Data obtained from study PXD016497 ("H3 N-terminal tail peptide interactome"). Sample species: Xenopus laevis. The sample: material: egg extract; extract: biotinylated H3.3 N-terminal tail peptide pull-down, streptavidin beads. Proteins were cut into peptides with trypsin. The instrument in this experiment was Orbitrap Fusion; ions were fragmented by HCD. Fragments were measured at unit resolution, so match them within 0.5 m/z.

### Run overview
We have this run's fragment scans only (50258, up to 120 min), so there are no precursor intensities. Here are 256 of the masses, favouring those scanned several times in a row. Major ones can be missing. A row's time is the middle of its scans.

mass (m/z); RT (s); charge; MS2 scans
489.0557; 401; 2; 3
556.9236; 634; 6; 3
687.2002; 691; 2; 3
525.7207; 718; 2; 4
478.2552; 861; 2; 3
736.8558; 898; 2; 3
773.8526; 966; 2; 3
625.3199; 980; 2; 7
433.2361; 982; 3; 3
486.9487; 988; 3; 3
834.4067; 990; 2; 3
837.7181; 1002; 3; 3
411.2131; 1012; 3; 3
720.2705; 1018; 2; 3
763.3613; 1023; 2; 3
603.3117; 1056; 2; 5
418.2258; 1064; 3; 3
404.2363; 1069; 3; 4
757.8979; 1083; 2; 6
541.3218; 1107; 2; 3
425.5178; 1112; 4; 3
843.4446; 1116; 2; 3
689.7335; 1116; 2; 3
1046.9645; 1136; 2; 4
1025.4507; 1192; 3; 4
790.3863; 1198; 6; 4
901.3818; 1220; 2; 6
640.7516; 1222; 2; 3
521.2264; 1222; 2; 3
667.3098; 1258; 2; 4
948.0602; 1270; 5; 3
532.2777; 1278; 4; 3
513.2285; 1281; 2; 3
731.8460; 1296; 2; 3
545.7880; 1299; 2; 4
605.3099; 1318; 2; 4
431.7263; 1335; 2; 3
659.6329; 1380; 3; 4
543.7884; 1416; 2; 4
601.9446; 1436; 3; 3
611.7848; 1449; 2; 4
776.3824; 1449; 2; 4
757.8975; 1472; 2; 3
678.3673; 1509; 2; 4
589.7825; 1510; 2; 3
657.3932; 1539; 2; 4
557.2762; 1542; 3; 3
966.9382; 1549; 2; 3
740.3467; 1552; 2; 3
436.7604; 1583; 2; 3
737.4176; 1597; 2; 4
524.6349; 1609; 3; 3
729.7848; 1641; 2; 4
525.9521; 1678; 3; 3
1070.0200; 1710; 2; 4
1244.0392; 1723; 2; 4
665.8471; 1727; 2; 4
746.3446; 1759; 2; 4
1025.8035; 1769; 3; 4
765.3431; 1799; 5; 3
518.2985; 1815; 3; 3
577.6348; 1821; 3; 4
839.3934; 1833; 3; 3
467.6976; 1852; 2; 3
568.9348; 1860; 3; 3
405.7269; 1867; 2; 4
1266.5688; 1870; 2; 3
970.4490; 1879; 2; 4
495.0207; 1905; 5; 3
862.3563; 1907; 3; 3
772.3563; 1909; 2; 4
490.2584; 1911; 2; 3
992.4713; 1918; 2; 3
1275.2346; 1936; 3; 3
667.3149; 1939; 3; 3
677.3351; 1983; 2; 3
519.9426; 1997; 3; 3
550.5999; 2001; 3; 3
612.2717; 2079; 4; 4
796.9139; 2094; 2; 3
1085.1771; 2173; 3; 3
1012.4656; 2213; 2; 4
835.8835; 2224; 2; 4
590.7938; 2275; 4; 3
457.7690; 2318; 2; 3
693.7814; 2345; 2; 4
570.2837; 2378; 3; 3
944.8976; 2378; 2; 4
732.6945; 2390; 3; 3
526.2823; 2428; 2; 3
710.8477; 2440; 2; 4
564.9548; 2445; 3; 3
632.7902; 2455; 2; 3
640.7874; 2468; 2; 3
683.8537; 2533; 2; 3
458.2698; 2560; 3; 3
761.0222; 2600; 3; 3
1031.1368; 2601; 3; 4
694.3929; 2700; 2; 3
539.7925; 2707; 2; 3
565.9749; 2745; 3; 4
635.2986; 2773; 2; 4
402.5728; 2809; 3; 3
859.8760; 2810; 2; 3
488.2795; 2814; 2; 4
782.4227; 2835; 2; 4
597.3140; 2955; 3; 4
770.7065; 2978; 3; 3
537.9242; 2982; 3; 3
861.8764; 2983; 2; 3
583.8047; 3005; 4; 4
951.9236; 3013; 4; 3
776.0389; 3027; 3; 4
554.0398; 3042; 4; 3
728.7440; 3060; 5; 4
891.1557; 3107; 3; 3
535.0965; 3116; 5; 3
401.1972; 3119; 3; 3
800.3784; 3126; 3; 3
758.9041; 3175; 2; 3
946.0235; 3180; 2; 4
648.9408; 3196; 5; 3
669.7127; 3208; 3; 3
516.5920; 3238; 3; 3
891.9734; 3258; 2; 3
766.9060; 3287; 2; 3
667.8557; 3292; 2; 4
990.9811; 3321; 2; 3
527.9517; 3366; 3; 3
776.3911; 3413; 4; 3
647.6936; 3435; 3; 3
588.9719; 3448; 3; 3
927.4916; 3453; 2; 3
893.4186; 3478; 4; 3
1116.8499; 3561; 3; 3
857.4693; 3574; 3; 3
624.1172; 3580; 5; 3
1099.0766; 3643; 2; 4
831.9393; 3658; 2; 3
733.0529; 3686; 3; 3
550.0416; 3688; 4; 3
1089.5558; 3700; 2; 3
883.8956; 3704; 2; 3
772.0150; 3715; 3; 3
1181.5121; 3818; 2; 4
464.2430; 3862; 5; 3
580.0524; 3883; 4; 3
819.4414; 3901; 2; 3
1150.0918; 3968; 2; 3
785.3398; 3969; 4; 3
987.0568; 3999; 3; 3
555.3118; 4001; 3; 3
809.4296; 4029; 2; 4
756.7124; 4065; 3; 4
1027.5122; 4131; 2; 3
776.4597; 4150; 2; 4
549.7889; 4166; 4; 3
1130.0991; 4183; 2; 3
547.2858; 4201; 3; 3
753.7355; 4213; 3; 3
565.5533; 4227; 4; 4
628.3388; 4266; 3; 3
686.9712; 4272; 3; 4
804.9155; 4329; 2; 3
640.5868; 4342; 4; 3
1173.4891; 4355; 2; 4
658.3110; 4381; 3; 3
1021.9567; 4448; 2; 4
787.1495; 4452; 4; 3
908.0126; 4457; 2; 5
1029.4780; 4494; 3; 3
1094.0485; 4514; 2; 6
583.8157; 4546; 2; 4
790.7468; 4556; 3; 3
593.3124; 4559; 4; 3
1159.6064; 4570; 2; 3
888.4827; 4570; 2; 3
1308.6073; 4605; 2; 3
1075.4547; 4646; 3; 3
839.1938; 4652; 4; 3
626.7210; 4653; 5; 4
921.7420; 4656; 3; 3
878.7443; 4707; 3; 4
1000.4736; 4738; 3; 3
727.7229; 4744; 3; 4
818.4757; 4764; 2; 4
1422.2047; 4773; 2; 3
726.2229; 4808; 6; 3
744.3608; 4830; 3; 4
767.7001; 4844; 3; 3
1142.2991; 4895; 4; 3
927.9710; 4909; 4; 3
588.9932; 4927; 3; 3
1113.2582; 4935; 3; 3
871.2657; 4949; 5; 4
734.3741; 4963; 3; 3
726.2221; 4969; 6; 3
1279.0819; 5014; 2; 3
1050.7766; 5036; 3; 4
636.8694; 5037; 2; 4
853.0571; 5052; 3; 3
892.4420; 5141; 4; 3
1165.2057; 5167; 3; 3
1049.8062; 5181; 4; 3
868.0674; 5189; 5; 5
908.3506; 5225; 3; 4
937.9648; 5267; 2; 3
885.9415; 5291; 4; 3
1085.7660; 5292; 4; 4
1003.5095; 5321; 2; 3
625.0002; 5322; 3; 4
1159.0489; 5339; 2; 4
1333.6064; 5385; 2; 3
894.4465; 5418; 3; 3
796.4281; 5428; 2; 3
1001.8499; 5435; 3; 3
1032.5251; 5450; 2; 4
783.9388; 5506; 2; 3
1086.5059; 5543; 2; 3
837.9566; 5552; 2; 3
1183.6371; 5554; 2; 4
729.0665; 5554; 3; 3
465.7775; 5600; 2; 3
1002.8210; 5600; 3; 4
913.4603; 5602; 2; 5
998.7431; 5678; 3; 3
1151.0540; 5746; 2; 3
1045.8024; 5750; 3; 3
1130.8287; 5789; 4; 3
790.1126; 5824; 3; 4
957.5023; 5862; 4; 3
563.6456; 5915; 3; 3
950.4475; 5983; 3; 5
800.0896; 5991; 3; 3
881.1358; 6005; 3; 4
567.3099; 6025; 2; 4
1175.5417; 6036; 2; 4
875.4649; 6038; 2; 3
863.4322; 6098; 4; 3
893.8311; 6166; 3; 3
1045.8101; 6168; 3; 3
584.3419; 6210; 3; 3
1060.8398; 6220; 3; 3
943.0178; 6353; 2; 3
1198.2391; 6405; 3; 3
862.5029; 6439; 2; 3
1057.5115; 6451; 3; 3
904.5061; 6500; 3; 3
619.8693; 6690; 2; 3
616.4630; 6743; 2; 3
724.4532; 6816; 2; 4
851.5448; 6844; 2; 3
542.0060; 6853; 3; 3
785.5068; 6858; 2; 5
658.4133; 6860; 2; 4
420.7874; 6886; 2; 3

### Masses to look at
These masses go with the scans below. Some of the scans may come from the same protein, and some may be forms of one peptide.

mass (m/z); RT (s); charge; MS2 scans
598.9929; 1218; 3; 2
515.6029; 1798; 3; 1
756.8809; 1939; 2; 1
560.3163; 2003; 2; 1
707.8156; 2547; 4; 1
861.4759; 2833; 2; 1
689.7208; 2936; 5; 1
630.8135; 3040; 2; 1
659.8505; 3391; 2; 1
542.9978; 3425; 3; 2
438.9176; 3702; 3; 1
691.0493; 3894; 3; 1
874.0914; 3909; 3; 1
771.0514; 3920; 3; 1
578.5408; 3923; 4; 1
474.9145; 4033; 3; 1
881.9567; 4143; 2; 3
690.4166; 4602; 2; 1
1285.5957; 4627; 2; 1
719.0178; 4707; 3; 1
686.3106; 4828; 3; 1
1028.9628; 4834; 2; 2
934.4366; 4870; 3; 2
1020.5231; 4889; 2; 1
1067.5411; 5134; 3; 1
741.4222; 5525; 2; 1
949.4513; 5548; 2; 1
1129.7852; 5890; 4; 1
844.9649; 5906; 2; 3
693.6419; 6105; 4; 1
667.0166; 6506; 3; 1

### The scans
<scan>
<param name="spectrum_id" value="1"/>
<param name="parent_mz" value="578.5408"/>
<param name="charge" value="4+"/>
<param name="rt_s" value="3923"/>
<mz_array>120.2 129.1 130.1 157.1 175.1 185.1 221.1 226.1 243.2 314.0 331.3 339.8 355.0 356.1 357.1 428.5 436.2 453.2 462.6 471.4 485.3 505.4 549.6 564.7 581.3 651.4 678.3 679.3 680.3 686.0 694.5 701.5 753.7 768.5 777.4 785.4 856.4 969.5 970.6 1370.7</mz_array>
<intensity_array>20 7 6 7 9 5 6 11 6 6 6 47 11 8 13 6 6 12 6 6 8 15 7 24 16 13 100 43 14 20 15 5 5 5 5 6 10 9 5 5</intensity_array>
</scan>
Top hit: REKEIEAIESDSFVPQMFR (secure)
Source protein: Uncharacterized protein (XELAEV_18029756mg, A0A974CTV5)
Labelled peaks: 175.1 y1 | 453.2 y3 | 581.3 y4 | 678.3 y5 | 339.8 y5²⁺ | 777.4 y6 | 785.4 b6 | 856.4 b7 | 969.5 b8 | 485.3 b8²⁺ | 694.5 b12²⁺ | 157.1 y1-H2O | 436.2 y3-NH3 | 129.1 a1 | 120.2 imm F | 679.3 y5 iso1 | 970.6 b8 iso1

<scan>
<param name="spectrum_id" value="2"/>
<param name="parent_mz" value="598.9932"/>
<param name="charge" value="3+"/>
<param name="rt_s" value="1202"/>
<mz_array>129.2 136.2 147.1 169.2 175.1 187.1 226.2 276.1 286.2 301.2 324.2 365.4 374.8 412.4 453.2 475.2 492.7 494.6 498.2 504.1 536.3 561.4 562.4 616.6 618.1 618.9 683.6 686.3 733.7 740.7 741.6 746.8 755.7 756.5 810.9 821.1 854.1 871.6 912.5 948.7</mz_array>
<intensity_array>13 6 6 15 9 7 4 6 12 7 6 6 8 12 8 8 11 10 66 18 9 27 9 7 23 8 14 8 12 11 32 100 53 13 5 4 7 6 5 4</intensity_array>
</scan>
Top hit: RLTSLRQEHLMGSPVA (probable)
Source protein: Uncharacterized protein (XELAEV_18029756mg, A0A974CTV5)
Labelled peaks: 286.2 y3 | 492.7 b8²⁺ | 374.8 b9³⁺ | 618.1 b10²⁺ | 412.4 b10³⁺ | 683.6 b11²⁺ | 475.2 b12³⁺ | 755.7 b13²⁺ | 504.1 b13³⁺ | 536.3 b14³⁺ | 810.9 y15-H2O²⁺ | 498.2 b13-H2O³⁺ | 129.2 a1 | 561.4 b9²⁺ or y6 | 746.8 b13-H2O²⁺ or b13-NH3²⁺

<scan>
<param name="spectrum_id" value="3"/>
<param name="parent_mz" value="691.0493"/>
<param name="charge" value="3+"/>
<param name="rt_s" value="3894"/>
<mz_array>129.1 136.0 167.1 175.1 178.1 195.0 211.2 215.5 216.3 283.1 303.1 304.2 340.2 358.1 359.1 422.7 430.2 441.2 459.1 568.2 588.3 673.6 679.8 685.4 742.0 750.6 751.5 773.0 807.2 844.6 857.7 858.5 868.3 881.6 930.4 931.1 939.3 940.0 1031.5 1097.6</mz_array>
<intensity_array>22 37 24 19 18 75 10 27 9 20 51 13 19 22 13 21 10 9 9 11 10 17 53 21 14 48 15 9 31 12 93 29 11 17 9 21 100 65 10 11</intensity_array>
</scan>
Top hit: GHYTIGKELIDSVLDRVR (probable)
Source protein: Tubulin alpha chain (XELAEV_18017872mg, A0A974HTA2)
Labelled peaks: 175.1 y1 | 430.2 y3 | 215.5 y3²⁺ | 844.6 y7 | 422.7 y7²⁺ | 750.6 y13²⁺ | 807.2 y14²⁺ | 857.7 y15²⁺ | 939.3 y16²⁺ | 195.0 b2 | 358.1 b3 | 459.1 b4 | 340.2 b3-H2O | 441.2 b4-H2O | 868.3 b8-H2O | 940.0 b17-H2O²⁺ | 167.1 a2 | 685.4 prec-H2O³⁺ | 136.0 imm Y

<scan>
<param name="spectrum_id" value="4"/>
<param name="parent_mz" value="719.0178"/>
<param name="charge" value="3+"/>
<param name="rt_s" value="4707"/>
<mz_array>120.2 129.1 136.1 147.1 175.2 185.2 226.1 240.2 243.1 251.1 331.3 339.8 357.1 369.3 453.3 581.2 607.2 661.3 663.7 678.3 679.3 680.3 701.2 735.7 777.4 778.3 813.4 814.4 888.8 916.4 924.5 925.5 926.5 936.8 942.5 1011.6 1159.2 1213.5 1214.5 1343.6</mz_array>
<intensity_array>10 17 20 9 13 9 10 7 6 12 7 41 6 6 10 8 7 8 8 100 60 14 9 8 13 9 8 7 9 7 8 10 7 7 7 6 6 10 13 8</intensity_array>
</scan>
Relative to scan 1, the neutral mass is about 156.10 Da lighter. Shared peaks include scan 1's y1, y3, y4, y5, y5²⁺ and y6. Moved by the same mass: that scan's b8 to 813.4 (b7 here).
Top hit: EKEIEAIESDSFVPQMFR (secure)
Source protein: Uncharacterized protein (XELAEV_18029756mg, A0A974CTV5)
Labelled peaks: 175.2 y1 | 453.3 y3 | 581.2 y4 | 678.3 y5 | 339.8 y5²⁺ | 777.4 y6 | 924.5 y7 | 1213.5 y10 | 251.1 b4²⁺ | 813.4 b7 | 942.5 b8 | 661.3 y5-NH3 | 240.2 b2-H2O | 185.2 b3-H2O²⁺ | 925.5 b8-NH3 | 1214.5 b11-NH3 | 120.2 imm F | 926.5 b8-NH3 iso1

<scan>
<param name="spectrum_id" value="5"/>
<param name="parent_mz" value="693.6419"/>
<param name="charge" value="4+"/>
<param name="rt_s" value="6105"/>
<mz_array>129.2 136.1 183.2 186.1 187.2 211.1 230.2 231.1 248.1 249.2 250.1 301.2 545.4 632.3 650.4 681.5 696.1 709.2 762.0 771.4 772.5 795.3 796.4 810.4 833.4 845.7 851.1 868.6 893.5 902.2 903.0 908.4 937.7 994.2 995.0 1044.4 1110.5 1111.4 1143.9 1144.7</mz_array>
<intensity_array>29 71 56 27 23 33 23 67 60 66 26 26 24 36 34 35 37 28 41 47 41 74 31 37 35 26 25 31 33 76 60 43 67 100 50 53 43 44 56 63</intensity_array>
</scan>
Top hit: QFPLSLVLAPTRELAVQIYEEARK (probable)
Source protein: Putative ATP-dependent RNA helicase an3 (an3, P24346)
Labelled peaks: 632.3 y5 | 795.3 y6 | 908.4 y7 | 902.2 y15²⁺ | 937.7 y16²⁺ | 994.2 y17²⁺ | 696.1 y18³⁺ | 1143.9 y20²⁺ | 868.6 b16²⁺ | 129.2 y1-H2O | 248.1 a2 | 136.1 imm Y | 796.4 y6 iso1

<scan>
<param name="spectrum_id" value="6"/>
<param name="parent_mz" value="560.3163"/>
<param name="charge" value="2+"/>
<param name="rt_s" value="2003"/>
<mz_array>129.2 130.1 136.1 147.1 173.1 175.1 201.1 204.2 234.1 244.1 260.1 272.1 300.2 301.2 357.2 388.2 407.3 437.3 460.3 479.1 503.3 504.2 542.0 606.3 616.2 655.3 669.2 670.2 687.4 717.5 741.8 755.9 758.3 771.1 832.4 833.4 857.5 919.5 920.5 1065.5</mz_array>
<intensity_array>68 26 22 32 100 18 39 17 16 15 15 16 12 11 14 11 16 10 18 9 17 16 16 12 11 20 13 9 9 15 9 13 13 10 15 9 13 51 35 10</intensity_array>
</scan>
Top hit: SLSDTIDKLK (secure)
Source protein: Dynactin subunit 1 (dctn1, Q6PCJ1)
Labelled peaks: 147.1 y1 | 388.2 y3 | 503.3 y4 | 616.2 y5 | 717.5 y6 | 832.4 y7 | 919.5 y8 | 460.3 y8²⁺ | 201.1 b2 | 129.2 y1-H2O | 173.1 a2 | 260.1 y2 or a3 | 833.4 y7 iso1 | 920.5 y8 iso1

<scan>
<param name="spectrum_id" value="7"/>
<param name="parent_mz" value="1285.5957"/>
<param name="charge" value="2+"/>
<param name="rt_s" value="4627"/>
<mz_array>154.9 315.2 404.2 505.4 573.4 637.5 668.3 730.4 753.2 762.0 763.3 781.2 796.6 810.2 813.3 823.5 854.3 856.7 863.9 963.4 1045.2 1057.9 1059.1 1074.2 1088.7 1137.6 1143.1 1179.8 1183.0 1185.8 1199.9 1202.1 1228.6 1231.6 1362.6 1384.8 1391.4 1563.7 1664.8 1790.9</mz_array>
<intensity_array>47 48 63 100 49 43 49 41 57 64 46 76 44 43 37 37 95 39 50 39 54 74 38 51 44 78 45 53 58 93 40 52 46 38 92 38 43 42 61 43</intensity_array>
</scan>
Top hit: AEGPTPDIVQEAYESEAYDTGISK (probable)
Source protein: Reticulon (XELAEV_18026089mg, A0A974HII8)
Labelled peaks: 404.2 y4 | 505.4 y5 | 1362.6 y12 | 1057.9 y19²⁺ | 1185.8 y22²⁺ | 668.3 b7 | 1137.6 b11 | 763.3 b8-H2O

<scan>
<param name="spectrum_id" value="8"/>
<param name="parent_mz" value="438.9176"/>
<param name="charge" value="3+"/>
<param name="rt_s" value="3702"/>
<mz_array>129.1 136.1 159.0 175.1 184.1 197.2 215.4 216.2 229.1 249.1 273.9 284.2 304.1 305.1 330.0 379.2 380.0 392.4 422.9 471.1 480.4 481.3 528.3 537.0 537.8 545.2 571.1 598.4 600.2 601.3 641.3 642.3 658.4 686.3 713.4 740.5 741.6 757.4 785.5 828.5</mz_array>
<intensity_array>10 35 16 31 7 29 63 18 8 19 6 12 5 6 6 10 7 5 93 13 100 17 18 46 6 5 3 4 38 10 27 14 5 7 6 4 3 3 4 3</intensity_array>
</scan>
Top hit: ELIDSVLDRVR (secure)
Source protein: Tubulin alpha chain (XELAEV_18017872mg, A0A974HTA2)
Labelled peaks: 175.1 y1 | 545.2 y4 | 658.4 y5 | 330.0 y5²⁺ | 757.4 y6 | 379.2 y6²⁺ | 422.9 y7²⁺ | 480.4 y8²⁺ | 537.0 y9²⁺ | 471.1 b4 | 571.1 b10²⁺ | 740.5 y6-NH3

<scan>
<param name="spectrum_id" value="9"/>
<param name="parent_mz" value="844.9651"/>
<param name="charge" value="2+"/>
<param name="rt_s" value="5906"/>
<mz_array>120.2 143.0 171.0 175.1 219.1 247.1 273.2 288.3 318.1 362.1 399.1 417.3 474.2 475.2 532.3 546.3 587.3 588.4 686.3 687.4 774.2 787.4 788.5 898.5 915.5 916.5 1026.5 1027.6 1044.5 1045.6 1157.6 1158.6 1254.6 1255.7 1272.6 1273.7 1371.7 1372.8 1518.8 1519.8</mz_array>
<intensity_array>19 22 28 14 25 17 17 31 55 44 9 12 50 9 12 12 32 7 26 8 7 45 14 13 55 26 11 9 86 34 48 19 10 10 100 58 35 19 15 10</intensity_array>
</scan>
Top hit: AVFVDLEQTVIGEIR (secure)
Source protein: Tubulin alpha chain (XELAEV_18017872mg, A0A974HTA2)
Labelled peaks: 175.1 y1 | 288.3 y2 | 474.2 y4 | 587.3 y5 | 787.4 y7 | 915.5 y8 | 1044.5 y9 | 1157.6 y10 | 1272.6 y11 | 1371.7 y12 | 1518.8 y13 | 171.0 b2 | 318.1 b3 | 532.3 b5 | 774.2 b7 | 898.5 y8-NH3 | 1026.5 y9-H2O | 143.0 a2 | 399.1 b4-H2O or y3-H2O | 417.3 y3 or b4 | 686.3 y6 or y12²⁺ | 1254.6 b12-H2O or y11-H2O | 1255.7 b12-NH3 or y11-NH3 | 120.2 imm F | 475.2 y4 iso1 | 588.4 y5 iso1 | 788.5 y7 iso1 | 916.5 y8 iso1 | 1027.6 y9-H2O iso1 | 1045.6 y9 iso1 | 1158.6 y10 iso1 | 1273.7 y11 iso1 | 1372.8 y12 iso1 | 1519.8 y13 iso1

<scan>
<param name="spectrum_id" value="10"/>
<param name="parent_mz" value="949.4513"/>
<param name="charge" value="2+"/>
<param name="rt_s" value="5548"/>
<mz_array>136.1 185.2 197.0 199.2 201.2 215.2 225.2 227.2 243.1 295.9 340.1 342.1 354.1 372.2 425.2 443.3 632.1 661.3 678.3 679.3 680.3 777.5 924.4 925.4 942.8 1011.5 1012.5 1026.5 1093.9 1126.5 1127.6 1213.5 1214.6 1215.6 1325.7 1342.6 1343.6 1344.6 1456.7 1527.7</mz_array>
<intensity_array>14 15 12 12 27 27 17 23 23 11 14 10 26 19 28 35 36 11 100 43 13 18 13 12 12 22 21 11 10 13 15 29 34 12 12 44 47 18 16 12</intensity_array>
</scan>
Relative to scan 4, the neutral mass is about 257.14 Da lighter. Shared peaks include that scan's y5, y6, y7 and y10.
Top hit: EIEAIESDSFVPQMFR (secure)
Source protein: Uncharacterized protein (XELAEV_18029756mg, A0A974CTV5)
Labelled peaks: 678.3 y5 | 777.5 y6 | 924.4 y7 | 1011.5 y8 | 1126.5 y9 | 1213.5 y10 | 1342.6 y11 | 243.1 b2 | 372.2 b3 | 443.3 b4 | 661.3 y5-NH3 | 225.2 b2-H2O | 354.1 b3-H2O | 425.2 b4-H2O | 215.2 a2 | 679.3 y5 iso1

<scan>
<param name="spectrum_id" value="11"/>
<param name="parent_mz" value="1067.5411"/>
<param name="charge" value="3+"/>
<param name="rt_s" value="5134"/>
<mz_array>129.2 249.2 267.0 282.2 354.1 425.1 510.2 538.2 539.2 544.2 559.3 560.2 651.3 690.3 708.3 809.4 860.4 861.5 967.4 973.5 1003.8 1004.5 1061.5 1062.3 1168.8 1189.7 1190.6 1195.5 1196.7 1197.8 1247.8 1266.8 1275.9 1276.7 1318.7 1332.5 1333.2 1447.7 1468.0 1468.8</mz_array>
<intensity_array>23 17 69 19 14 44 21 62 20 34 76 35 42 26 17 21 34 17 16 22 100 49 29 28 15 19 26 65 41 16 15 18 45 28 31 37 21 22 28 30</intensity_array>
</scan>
Top hit: HESAILGTGTIDPFDEAKESEIGLMPTTIK (secure)
Source protein: Uncharacterized protein (XELAEV_18029756mg, A0A974CTV5)
Labelled peaks: 559.3 y5 | 690.3 y6 | 860.4 y8 | 973.5 y9 | 1189.7 y11 | 1318.7 y12 | 1003.8 y18²⁺ | 1275.9 y24²⁺ | 1332.5 y25²⁺ | 1468.0 y28²⁺ | 267.0 b2 | 354.1 b3 | 425.1 b4 | 538.2 b5 | 651.3 b6 | 708.3 b7 | 809.4 b8 | 967.4 b10 | 1195.5 b12 | 1266.8 y24-H2O²⁺ | 1190.6 b23-H2O²⁺ | 510.2 a5 | 539.2 b5 iso1 | 560.2 y5 iso1 | 861.5 y8 iso1

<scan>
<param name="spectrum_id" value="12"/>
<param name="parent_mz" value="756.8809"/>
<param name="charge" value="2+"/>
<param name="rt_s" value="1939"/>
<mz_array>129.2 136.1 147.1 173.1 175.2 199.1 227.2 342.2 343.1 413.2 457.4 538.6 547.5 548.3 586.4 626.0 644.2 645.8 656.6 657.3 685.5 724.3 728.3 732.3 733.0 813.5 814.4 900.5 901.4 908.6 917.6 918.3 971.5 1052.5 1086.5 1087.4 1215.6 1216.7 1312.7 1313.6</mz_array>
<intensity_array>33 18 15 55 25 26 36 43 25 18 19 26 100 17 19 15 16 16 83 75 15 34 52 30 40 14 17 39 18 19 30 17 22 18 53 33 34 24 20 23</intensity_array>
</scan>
Top hit: SLPEDASVQENPVK (secure)
Source protein: Protein FAM33A (ska2.L, A0A1L8HG38)
Labelled peaks: 147.1 y1 | 457.4 y4 | 586.4 y5 | 813.5 y7 | 900.5 y8 | 971.5 y9 | 1086.5 y10 | 1215.6 y11 | 1312.7 y12 | 657.3 y12²⁺ | 129.2 y1-H2O | 173.1 a2 | 901.4 y8 iso1 | 1087.4 y10 iso1 | 1216.7 y11 iso1

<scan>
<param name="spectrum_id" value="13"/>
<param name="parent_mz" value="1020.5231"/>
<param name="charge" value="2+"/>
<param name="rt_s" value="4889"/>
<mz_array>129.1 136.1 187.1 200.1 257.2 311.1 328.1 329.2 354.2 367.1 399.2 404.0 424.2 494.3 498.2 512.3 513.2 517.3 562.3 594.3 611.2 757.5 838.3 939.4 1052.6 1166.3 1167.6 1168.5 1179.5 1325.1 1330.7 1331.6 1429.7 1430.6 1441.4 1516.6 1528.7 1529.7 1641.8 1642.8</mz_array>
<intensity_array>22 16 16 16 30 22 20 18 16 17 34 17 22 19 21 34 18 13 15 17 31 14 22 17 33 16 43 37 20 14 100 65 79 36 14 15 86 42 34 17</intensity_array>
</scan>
Top hit: GAQAAIVVYDITNTETFAR (secure)
Source protein: a variant or close relative of small monomeric GTPase (rab5a.L, Q7ZYB0)
Labelled peaks: 838.3 y7 | 939.4 y8 | 1052.6 y9 | 1167.6 y10 | 1330.7 y11 | 1429.7 y12 | 1528.7 y13 | 1641.8 y14 | 129.1 b2 | 257.2 b3 | 328.1 b4 | 399.2 b5 | 512.3 b6 | 611.2 b7 | 311.1 b4-NH3 | 594.3 b7-NH3 | 494.3 y4 or b6-H2O | 136.1 imm Y | 1168.5 y10 iso1 | 1331.6 y11 iso1 | 1430.6 y12 iso1 | 1529.7 y13 iso1 | 1642.8 y14 iso1

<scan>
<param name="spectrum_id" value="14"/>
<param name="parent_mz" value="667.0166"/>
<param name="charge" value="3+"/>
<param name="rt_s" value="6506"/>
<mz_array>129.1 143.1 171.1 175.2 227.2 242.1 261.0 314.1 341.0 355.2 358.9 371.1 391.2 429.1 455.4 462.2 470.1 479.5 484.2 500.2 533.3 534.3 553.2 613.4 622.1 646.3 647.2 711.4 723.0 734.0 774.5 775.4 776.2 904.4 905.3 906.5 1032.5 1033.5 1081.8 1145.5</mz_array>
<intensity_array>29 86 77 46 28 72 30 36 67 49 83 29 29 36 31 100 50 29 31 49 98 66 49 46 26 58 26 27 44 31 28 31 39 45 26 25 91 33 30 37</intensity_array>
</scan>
Top hit: GLEAEILQLQEELAASER (secure)
Source protein: Myosin, heavy chain 10, Non-muscle S homeolog isoform X1 (myh10.S, A0A1L8EN71)
Labelled peaks: 175.2 y1 | 391.2 y3 | 462.2 y4 | 533.3 y5 | 646.3 y6 | 775.4 y7 | 904.4 y8 | 1032.5 y9 | 1145.5 y10 | 171.1 b2 | 371.1 b4 | 500.2 b5 | 484.2 b9²⁺ | 734.0 b13²⁺ | 143.1 a2 | 647.2 y6 iso1 | 905.3 y8 iso1 | 1033.5 y9 iso1

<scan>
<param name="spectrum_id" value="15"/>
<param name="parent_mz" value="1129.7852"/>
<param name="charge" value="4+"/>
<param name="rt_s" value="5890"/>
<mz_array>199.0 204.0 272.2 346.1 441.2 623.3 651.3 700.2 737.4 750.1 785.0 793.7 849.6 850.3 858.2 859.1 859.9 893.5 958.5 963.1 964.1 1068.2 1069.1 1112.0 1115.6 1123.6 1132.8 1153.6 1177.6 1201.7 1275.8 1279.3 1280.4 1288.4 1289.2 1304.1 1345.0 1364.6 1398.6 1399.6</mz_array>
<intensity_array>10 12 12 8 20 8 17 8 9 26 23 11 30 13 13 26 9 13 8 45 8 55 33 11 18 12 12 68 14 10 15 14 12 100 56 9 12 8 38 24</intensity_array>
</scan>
Top hit: SLFGDDDKEFSEESEIIPTLEPLPSNEVPGHQSVFMNEPR (probable)
Source protein: Cleavage and polyadenylation specificity factor subunit 2 (cpsf2, Q9W799)
Labelled peaks: 272.2 y2 | 651.3 y11²⁺ | 1398.6 y12 | 700.2 y12²⁺ | 963.1 y17²⁺ | 1068.2 y19²⁺ | 1132.8 y20²⁺ | 1288.4 y23²⁺ | 1123.6 y20-H2O²⁺ | 1279.3 y23-H2O²⁺ | 1345.0 y24²⁺ or b24²⁺ | 1399.6 y12 iso1

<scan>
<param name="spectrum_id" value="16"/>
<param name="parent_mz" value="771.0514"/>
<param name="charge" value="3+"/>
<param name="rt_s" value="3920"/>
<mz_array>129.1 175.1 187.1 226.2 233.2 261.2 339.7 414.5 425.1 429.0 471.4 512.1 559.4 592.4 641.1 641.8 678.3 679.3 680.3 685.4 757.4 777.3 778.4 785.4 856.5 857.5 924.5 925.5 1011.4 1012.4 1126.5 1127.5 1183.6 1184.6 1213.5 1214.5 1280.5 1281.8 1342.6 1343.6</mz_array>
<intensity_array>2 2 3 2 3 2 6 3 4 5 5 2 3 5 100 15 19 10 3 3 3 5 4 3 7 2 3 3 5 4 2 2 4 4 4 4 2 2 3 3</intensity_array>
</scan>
Same neutral mass as scan 1, at another charge and at about the same time. Recurring here: that scan's b6, b7, y1, y5, y5²⁺ and y6.
Top hit: REKEIEAIESDSFVPQMFR (secure)
Source protein: Uncharacterized protein (XELAEV_18029756mg, A0A974CTV5)
Labelled peaks: 175.1 y1 | 678.3 y5 | 339.7 y5²⁺ | 777.3 y6 | 924.5 y7 | 1011.4 y8 | 1126.5 y9 | 1213.5 y10 | 1342.6 y11 | 785.4 b6 | 856.5 b7 | 641.8 b11-H2O²⁺ | 685.4 b12-H2O²⁺ | 129.1 a1 | 757.4 a6 | 679.3 y5 iso1 | 857.5 b7 iso1 | 1214.5 y10 iso1 | 1343.6 y11 iso1

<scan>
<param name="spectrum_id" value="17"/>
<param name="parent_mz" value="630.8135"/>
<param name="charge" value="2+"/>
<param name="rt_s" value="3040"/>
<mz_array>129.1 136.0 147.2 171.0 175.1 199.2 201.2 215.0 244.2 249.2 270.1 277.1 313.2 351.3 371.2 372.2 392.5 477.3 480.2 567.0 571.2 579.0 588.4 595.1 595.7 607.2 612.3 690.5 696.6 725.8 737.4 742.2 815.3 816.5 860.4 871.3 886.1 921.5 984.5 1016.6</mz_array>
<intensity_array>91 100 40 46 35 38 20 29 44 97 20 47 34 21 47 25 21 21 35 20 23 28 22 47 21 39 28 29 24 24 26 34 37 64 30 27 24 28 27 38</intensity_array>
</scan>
Top hit: LYLEYVEM(+15.99)GK (secure)
Source protein: Transforming acidic coiled-coil-containing protein 3 (tacc3, Q9PTG8)
Labelled peaks: 147.2 y1 | 351.3 y3 | 480.2 y4 | 742.2 y6 | 871.3 y7 | 984.5 y8 | 277.1 b2 | 129.1 y1-H2O | 249.2 a2 | 136.0 imm Y

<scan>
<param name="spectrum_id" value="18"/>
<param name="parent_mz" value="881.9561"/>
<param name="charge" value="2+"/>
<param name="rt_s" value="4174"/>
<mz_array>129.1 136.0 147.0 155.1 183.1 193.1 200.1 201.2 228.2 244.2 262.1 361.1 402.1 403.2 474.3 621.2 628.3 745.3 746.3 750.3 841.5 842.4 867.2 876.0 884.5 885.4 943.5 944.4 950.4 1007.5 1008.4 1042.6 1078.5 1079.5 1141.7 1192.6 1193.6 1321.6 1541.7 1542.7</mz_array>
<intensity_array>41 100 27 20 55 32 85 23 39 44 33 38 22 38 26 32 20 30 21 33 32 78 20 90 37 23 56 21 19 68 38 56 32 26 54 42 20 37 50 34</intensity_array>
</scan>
Top hit: unidentified

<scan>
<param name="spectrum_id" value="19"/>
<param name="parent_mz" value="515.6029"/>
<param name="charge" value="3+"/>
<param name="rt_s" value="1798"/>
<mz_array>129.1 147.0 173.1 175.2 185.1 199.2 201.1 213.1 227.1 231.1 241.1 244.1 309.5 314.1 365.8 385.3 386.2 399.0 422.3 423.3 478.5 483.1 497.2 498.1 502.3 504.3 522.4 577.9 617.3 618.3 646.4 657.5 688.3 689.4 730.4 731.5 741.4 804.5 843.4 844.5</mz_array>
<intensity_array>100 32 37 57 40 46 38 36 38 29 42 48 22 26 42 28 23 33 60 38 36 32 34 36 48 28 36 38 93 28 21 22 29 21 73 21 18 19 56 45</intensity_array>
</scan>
Top hit: EEDQSLLLDQAKR (probable); EEDQSILLDQAKR (outside chance)
Source protein: Uncharacterized protein (XELAEV_18029756mg, A0A974CTV5)
Labelled peaks, assuming the first: 175.2 y1 | 502.3 y4 | 617.3 y5 | 309.5 y5²⁺ | 730.4 y6 | 365.8 y6²⁺ | 843.4 y7 | 422.3 y7²⁺ | 231.1 a2 | 522.4 y9²⁺ or b9²⁺ | 618.3 y5 iso1 | 731.5 y6 iso1

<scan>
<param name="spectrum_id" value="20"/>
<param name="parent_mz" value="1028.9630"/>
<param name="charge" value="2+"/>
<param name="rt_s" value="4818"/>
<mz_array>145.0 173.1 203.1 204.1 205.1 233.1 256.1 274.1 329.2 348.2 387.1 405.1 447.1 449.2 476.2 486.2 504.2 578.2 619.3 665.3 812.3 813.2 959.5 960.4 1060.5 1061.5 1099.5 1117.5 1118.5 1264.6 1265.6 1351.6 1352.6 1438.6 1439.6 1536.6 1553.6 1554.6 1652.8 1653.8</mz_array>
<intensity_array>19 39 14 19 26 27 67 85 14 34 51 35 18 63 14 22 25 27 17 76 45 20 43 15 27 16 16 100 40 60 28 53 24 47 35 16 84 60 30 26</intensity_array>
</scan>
Top hit: TATMVDSSFGTFFSETGSGK (secure)
Source protein: a variant or close relative of Tubulin alpha chain (XELAEV_18017872mg, A0A974HTA2)
Labelled peaks: 204.1 y2 | 348.2 y4 | 449.2 y5 | 578.2 y6 | 665.3 y7 | 812.3 y8 | 959.5 y9 | 1060.5 y10 | 1117.5 y11 | 1264.6 y12 | 1351.6 y13 | 1438.6 y14 | 1553.6 y15 | 1652.8 y16 | 173.1 b2 | 274.1 b3 | 405.1 b4 | 504.2 b5 | 619.3 b6 | 1099.5 y11-H2O | 1536.6 y15-NH3 | 256.1 b3-H2O | 387.1 b4-H2O | 486.2 b5-H2O | 145.0 a2 | 476.2 a5 | 813.2 y8 iso1 | 960.4 y9 iso1 | 1061.5 y10 iso1 | 1118.5 y11 iso1 | 1265.6 y12 iso1 | 1352.6 y13 iso1 | 1439.6 y14 iso1 | 1554.6 y15 iso1 | 1653.8 y16 iso1

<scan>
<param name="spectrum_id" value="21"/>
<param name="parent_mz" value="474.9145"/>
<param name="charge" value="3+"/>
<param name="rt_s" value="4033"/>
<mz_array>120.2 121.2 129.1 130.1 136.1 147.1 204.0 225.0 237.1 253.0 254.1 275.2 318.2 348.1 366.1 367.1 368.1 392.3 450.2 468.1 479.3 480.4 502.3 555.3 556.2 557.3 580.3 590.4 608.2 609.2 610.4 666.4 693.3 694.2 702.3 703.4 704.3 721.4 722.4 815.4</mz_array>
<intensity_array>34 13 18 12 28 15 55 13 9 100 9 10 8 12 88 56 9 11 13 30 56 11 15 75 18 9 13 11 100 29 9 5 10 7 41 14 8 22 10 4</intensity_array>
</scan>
Top hit: DHILEIFSTYGK (secure)
Source protein: RNA-binding protein with serine-rich domain 1-A (rnps1-a, Q5XG24) (or a close relative)
Labelled peaks: 147.1 y1 | 204.0 y2 | 367.1 y3 | 468.1 y4 | 555.3 y5 | 702.3 y6 | 815.4 y7 | 253.0 b2 | 366.1 b3 | 479.3 b4 | 608.2 b5 | 721.4 b6 | 129.1 y1-H2O | 450.2 y4-H2O | 348.1 b3-H2O | 225.0 a2 | 120.2 imm F | 136.1 imm Y | 368.1 y3 iso1 | 480.4 b4 iso1 | 556.2 y5 iso1 | 609.2 b5 iso1 | 722.4 b6 iso1

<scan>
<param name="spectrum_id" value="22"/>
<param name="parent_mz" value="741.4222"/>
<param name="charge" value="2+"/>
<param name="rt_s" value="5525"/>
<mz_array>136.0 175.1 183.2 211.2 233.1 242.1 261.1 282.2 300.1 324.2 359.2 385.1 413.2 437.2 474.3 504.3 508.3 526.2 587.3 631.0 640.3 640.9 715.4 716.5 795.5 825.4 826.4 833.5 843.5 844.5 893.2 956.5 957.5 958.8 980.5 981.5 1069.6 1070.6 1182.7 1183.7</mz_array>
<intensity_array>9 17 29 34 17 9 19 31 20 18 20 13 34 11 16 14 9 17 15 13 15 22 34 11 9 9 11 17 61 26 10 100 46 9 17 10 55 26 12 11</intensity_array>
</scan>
Top hit: DSPLLLQQIDALR (secure)
Source protein: Dynactin subunit 1 (dctn1, Q6PCJ1)
Labelled peaks: 359.2 y3 | 474.3 y4 | 587.3 y5 | 715.4 y6 | 843.5 y7 | 956.5 y8 | 1069.6 y9 | 1182.7 y10 | 640.3 y11²⁺ | 300.1 b3 | 413.2 b4 | 526.2 b5 | 825.4 y7-H2O | 826.4 y7-NH3 | 282.2 b3-H2O | 508.3 b5-H2O | 385.1 a4 | 175.1 y1 or a2 | 716.5 y6 iso1 | 844.5 y7 iso1 | 957.5 y8 iso1 | 1070.6 y9 iso1 | 1183.7 y10 iso1

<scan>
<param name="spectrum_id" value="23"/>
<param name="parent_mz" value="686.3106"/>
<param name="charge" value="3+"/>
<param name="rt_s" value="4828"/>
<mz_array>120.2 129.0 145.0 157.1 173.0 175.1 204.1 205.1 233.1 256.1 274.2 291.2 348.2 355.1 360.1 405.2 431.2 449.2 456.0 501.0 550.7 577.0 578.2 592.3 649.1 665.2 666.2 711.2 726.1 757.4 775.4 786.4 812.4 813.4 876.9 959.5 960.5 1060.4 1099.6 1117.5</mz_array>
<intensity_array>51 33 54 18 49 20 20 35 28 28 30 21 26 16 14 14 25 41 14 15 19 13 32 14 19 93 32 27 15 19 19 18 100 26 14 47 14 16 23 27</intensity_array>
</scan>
The same neutral mass as scan 20, at another charge and at about the same time. Shared peaks include that scan's y4, y5, y6, y7, y8, y9, y10 and y11.
Top hit: TATMVDSSFGTFFSETGSGK (secure)
Source protein: a variant or close relative of Tubulin alpha chain (XELAEV_18017872mg, A0A974HTA2)
Labelled peaks: 204.1 y2 | 291.2 y3 | 348.2 y4 | 449.2 y5 | 578.2 y6 | 665.2 y7 | 812.4 y8 | 959.5 y9 | 1060.4 y10 | 1117.5 y11 | 173.0 b2 | 274.2 b3 | 405.2 b4 | 129.0 y1-H2O | 431.2 y5-H2O | 256.1 b3-H2O | 775.4 b8-H2O | 145.0 a2 | 120.2 imm F | 666.2 y7 iso1 | 813.4 y8 iso1 | 960.5 y9 iso1

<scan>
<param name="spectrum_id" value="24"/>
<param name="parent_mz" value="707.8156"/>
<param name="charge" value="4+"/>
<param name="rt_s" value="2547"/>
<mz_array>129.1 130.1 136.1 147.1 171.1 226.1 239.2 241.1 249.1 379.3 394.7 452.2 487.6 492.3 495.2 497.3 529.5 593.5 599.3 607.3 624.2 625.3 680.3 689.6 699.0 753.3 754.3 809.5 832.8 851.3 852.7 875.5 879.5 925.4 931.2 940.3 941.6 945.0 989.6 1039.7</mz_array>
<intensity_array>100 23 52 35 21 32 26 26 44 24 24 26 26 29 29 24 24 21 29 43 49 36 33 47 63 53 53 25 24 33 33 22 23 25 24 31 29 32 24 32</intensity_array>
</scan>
Top hit: HTQQEEPTENEPDHSEYAVDLGFR (probable)
Source protein: a variant or close relative of Ubiquitin recognition factor in ER-associated degradation protein 1 (ufd1.L, Q6INJ6)
Labelled peaks: 379.3 y3 | 492.3 y4 | 607.3 y5 | 940.3 y8 | 495.2 b4 | 624.2 b5 | 945.0 b16²⁺ | 239.2 b2 or b4-H2O²⁺ | 753.3 b6 or y13²⁺ | 136.1 imm Y

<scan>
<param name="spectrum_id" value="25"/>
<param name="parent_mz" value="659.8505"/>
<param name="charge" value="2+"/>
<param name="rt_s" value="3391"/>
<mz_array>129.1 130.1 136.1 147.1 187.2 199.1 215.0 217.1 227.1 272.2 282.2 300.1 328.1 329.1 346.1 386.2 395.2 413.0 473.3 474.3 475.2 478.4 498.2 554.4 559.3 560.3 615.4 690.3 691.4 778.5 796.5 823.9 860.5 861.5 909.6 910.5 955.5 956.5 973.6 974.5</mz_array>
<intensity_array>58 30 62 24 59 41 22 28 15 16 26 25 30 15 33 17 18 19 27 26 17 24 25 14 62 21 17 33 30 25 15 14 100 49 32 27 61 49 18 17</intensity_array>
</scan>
Compared with scan 11, this peptide measures about 1881.92 Da lighter. The peaks in common include scan 11's y5, y6, y8 and y9.
Top hit: ESEIGLMPTTIK (secure)
Source protein: Uncharacterized protein (XELAEV_18029756mg, A0A974CTV5)
Labelled peaks: 147.1 y1 | 559.3 y5 | 690.3 y6 | 860.5 y8 | 973.6 y9 | 217.1 b2 | 346.1 b3 | 129.1 y1-H2O | 478.4 y9-H2O²⁺ | 199.1 b2-H2O | 328.1 b3-H2O | 498.2 b5-H2O | 560.3 y5 iso1 | 861.5 y8 iso1

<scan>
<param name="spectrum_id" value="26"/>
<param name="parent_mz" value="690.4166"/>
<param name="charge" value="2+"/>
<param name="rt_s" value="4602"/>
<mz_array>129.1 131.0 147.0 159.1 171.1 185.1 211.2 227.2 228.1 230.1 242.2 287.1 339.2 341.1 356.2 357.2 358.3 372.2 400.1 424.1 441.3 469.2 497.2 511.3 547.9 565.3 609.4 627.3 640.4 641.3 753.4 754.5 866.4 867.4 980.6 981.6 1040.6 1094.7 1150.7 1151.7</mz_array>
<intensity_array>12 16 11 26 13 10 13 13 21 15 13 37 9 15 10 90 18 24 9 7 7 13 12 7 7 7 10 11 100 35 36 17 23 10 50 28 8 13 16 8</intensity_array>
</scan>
Top hit: SAAGINLLPSVPLK (secure)
Source protein: Transforming acidic coiled-coil-containing protein 3 (tacc3, Q9PTG8)
Labelled peaks: 147.0 y1 | 357.2 y3 | 640.4 y6 | 753.4 y7 | 866.4 y8 | 980.6 y9 | 1150.7 y11 | 159.1 b2 | 230.1 b3 | 287.1 b4 | 400.1 b5 | 627.3 b7 | 129.1 y1-H2O | 242.2 y2-H2O | 339.2 y3-H2O | 497.2 b6-NH3 | 609.4 b7-H2O | 131.0 a2 | 372.2 a5 | 358.3 y3 iso1 | 641.3 y6 iso1 | 754.5 y7 iso1 | 867.4 y8 iso1 | 981.6 y9 iso1 | 1151.7 y11 iso1

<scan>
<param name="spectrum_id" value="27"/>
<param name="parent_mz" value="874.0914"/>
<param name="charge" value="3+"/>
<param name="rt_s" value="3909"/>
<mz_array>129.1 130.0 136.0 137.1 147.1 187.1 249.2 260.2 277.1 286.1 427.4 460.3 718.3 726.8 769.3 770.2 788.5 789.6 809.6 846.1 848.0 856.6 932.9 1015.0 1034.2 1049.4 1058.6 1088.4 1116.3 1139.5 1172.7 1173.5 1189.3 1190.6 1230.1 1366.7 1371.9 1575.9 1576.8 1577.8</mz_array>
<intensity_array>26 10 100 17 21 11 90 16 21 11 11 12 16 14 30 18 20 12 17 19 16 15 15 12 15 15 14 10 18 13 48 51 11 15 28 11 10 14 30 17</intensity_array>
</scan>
Top hit: YLDDNCLAHPNLYIEKEEAELK (probable)
Source protein: Uncharacterized protein (XELAEV_18029756mg, A0A974CTV5)
Labelled peaks: 147.1 y1 | 260.2 y2 | 460.3 y4 | 718.3 y6 | 1575.9 y13 | 788.5 y13²⁺ | 1172.7 y20²⁺ | 277.1 b2 | 1116.3 b19²⁺ | 129.1 y1-H2O | 848.0 y14-H2O²⁺ | 249.2 a2 | 136.0 imm Y

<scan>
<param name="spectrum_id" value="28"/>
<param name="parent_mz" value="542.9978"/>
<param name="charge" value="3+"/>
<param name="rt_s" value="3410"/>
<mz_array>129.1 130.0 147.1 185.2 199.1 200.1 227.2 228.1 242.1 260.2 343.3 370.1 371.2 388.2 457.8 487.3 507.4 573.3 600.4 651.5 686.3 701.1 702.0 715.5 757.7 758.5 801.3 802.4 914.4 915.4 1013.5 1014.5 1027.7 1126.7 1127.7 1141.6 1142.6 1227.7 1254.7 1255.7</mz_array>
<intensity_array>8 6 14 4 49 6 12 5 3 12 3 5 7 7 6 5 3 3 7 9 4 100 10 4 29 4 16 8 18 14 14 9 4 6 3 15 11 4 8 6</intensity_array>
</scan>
Top hit: IITEQQVNKLSLIK (secure)
Source protein: Gamma-tubulin complex component (XELAEV_18013027mg, A0A974DNM1)
Labelled peaks: 147.1 y1 | 260.2 y2 | 573.3 y5 | 914.4 y8 | 457.8 y8²⁺ | 701.1 y12²⁺ | 757.7 y13²⁺ | 227.2 b2 | 1254.7 b11 | 129.1 y1-H2O | 242.1 y2-H2O | 199.1 a2 | 1255.7 b11 iso1

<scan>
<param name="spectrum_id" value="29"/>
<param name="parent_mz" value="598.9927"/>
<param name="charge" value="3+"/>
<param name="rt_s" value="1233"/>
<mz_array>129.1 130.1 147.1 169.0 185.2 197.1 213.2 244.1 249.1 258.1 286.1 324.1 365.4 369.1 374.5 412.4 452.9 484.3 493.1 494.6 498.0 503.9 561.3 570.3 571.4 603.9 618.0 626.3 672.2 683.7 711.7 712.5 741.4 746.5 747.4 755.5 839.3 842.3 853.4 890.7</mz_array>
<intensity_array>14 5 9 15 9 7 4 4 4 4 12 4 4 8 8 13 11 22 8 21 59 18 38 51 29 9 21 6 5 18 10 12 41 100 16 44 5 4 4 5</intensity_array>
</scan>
The same precursor as scan 2. The peaks in common include that scan's b8²⁺, b10²⁺, b11²⁺, b13²⁺ and y3.
Top hit: RLTSLRQEHLMGSPVA (secure)
Source protein: Uncharacterized protein (XELAEV_18029756mg, A0A974CTV5)
Labelled peaks: 286.1 y3 | 561.3 y6 | 493.1 b8²⁺ | 618.0 b10²⁺ | 683.7 b11²⁺ | 711.7 b12²⁺ | 755.5 b13²⁺ | 853.4 b15²⁺ | 603.9 y11-H2O²⁺ | 746.5 b13-H2O²⁺ | 129.1 a1 | 412.4 b10³⁺ or y5-H2O

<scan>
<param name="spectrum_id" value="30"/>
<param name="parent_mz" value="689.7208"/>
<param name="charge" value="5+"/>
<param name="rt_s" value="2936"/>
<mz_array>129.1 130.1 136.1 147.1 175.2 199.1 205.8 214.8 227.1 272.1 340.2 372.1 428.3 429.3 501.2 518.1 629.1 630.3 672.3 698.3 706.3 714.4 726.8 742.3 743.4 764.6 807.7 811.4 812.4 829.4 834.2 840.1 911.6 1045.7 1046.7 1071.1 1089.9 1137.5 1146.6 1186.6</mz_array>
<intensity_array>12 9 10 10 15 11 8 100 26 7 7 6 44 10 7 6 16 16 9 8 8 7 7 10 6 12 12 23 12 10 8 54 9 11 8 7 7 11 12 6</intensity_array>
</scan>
Top hit: AYHEQLSVPEITNACFEYSNQM(+15.99)VKCDPRR (probable)
Source protein: Tubulin alpha chain (XELAEV_18017872mg, A0A974HTA2)
Labelled peaks: 175.2 y1 | 428.3 y3 | 214.8 y3²⁺ | 272.1 y4²⁺ | 1089.9 y18²⁺ | 726.8 y18³⁺ | 764.6 y19³⁺ | 807.7 y20³⁺ | 840.1 y21³⁺ | 1071.1 y27³⁺ | 372.1 b3 | 501.2 b4 | 629.1 b5 | 742.3 b6 | 829.4 b7 | 811.4 b7-H2O | 714.4 a6 | 136.1 imm Y | 429.3 y3 iso1 | 812.4 b7-H2O iso1

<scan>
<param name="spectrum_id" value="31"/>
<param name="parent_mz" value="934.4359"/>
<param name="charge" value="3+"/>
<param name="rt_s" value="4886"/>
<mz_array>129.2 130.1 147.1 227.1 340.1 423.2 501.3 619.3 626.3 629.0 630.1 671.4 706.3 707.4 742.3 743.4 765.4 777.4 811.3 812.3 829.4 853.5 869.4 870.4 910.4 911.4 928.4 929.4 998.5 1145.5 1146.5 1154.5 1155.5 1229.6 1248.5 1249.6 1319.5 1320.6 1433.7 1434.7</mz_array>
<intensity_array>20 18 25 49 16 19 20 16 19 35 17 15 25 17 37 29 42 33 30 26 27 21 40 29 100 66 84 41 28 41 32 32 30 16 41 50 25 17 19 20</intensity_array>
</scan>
Relative to scan 30, the neutral mass is about 643.28 Da lighter. Shared peaks include scan 30's b4, b6 and b7.
Top hit: AYHEQLSVPEITNACFEYSNQMVK (secure)
Source protein: Tubulin alpha chain (XELAEV_18017872mg, A0A974HTA2)
Labelled peaks: 147.1 y1 | 619.3 y5 | 706.3 y6 | 869.4 y7 | 998.5 y8 | 1145.5 y9 | 1248.5 y10 | 1319.5 y11 | 1433.7 y12 | 501.3 b4 | 742.3 b6 | 829.4 b7 | 928.4 b8 | 1154.5 b10 | 777.4 b14²⁺ | 811.3 b7-H2O | 910.4 b8-H2O | 1249.6 b11-H2O | 870.4 y7 iso1 | 911.4 b8-H2O iso1 | 929.4 b8 iso1 | 1146.5 y9 iso1 | 1320.6 y11 iso1 | 1434.7 y12 iso1

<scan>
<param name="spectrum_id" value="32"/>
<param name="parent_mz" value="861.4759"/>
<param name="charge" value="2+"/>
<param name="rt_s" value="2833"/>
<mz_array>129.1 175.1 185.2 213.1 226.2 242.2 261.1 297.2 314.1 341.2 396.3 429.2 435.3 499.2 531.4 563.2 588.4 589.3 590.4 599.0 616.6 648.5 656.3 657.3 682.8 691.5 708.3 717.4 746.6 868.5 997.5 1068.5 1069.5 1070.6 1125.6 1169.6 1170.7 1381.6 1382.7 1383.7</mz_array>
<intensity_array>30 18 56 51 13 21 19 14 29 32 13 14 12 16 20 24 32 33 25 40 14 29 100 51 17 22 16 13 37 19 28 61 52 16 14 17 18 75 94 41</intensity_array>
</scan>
Top hit: VLQPDTPTTLPQAVNK (probable)
Source protein: Echinoderm microtubule-associated protein-like 4 (eml4, Q2TAF3)
Labelled peaks: 261.1 y2 | 656.3 y6 | 1068.5 y10 | 1169.6 y11 | 1381.6 y13 | 691.5 y13²⁺ | 213.1 b2 | 341.2 b3 | 129.1 y1-H2O | 185.2 a2 | 657.3 y6 iso1 | 1069.5 y10 iso1

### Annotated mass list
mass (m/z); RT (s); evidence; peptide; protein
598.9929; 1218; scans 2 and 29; RLTSLRQEHLMGSPVA; Uncharacterized protein (A0A974CTV5)
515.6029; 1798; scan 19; EEDQSLLLDQAKR; Uncharacterized protein (A0A974CTV5)
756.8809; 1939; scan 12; SLPEDASVQENPVK; ska2.L
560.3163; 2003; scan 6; SLSDTIDKLK; dctn1
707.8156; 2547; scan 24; HTQQEEPTENEPDHSEYAVDLGFR; a variant or close relative of ufd1.L
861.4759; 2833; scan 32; VLQPDTPTTLPQAVNK; eml4
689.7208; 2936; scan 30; AYHEQLSVPEITNACFEYSNQM(+15.99)VKCDPRR; Tubulin alpha chain (A0A974HTA2)
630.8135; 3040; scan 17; LYLEYVEM(+15.99)GK; tacc3
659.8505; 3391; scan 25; ESEIGLMPTTIK; Uncharacterized protein (A0A974CTV5)
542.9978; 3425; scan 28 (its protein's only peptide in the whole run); IITEQQVNKLSLIK; Gamma-tubulin complex component (A0A974DNM1) (rests on one peptide)
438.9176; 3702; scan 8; ELIDSVLDRVR; Tubulin alpha chain (A0A974HTA2)
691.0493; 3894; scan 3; GHYTIGKELIDSVLDRVR; Tubulin alpha chain (A0A974HTA2)
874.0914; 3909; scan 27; YLDDNCLAHPNLYIEKEEAELK; Uncharacterized protein (A0A974CTV5)
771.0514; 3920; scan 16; REKEIEAIESDSFVPQMFR; Uncharacterized protein (A0A974CTV5)
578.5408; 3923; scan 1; REKEIEAIESDSFVPQMFR; Uncharacterized protein (A0A974CTV5)
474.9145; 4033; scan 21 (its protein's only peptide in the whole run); DHILEIFSTYGK; rnps1-a (or a close relative) (rests on one peptide)
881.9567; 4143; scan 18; not assigned; -
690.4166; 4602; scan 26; SAAGINLLPSVPLK; tacc3
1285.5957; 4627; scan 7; AEGPTPDIVQEAYESEAYDTGISK; Reticulon (A0A974HII8)
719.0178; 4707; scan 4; EKEIEAIESDSFVPQMFR; Uncharacterized protein (A0A974CTV5)
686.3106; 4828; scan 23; TATMVDSSFGTFFSETGSGK; a variant or close relative of Tubulin alpha chain (A0A974HTA2)
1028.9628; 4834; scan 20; TATMVDSSFGTFFSETGSGK; a variant or close relative of Tubulin alpha chain (A0A974HTA2)
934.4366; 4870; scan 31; AYHEQLSVPEITNACFEYSNQMVK; Tubulin alpha chain (A0A974HTA2)
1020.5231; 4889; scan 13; GAQAAIVVYDITNTETFAR; a variant or close relative of rab5a.L
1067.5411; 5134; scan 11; HESAILGTGTIDPFDEAKESEIGLMPTTIK; Uncharacterized protein (A0A974CTV5)
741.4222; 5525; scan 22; DSPLLLQQIDALR; dctn1
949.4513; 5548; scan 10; EIEAIESDSFVPQMFR; Uncharacterized protein (A0A974CTV5)
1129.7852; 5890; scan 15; SLFGDDDKEFSEESEIIPTLEPLPSNEVPGHQSVFMNEPR; cpsf2
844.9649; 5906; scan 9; AVFVDLEQTVIGEIR; Tubulin alpha chain (A0A974HTA2)
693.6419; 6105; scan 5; QFPLSLVLAPTRELAVQIYEEARK; an3
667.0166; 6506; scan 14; GLEAEILQLQEELAASER; myh10.S

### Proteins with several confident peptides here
- Scans 1, 2, 4, 10, 11, 16, 19, 25, 27 and 29: 8 peptides of Uncharacterized protein (XELAEV_18029756mg, A0A974CTV5). These scans cover residues 203-233, 249-300 and 304-319 of its 319 residues.
- Scans 3, 8, 9, 20, 23, 30 and 31: 6 peptides of Tubulin alpha chain (XELAEV_18017872mg, A0A974HTA2) or of its close relatives.
- Scans 6 and 22: 2 peptides of Dynactin subunit 1 (dctn1, Q6PCJ1). These scans cover residues 1043-1055 and 1148-1157 of its 1232 residues.
- Scans 17 and 26: 2 peptides of Transforming acidic coiled-coil-containing protein 3 (tacc3, Q9PTG8). These scans cover residues 642-655 and 758-767 of its 931 residues.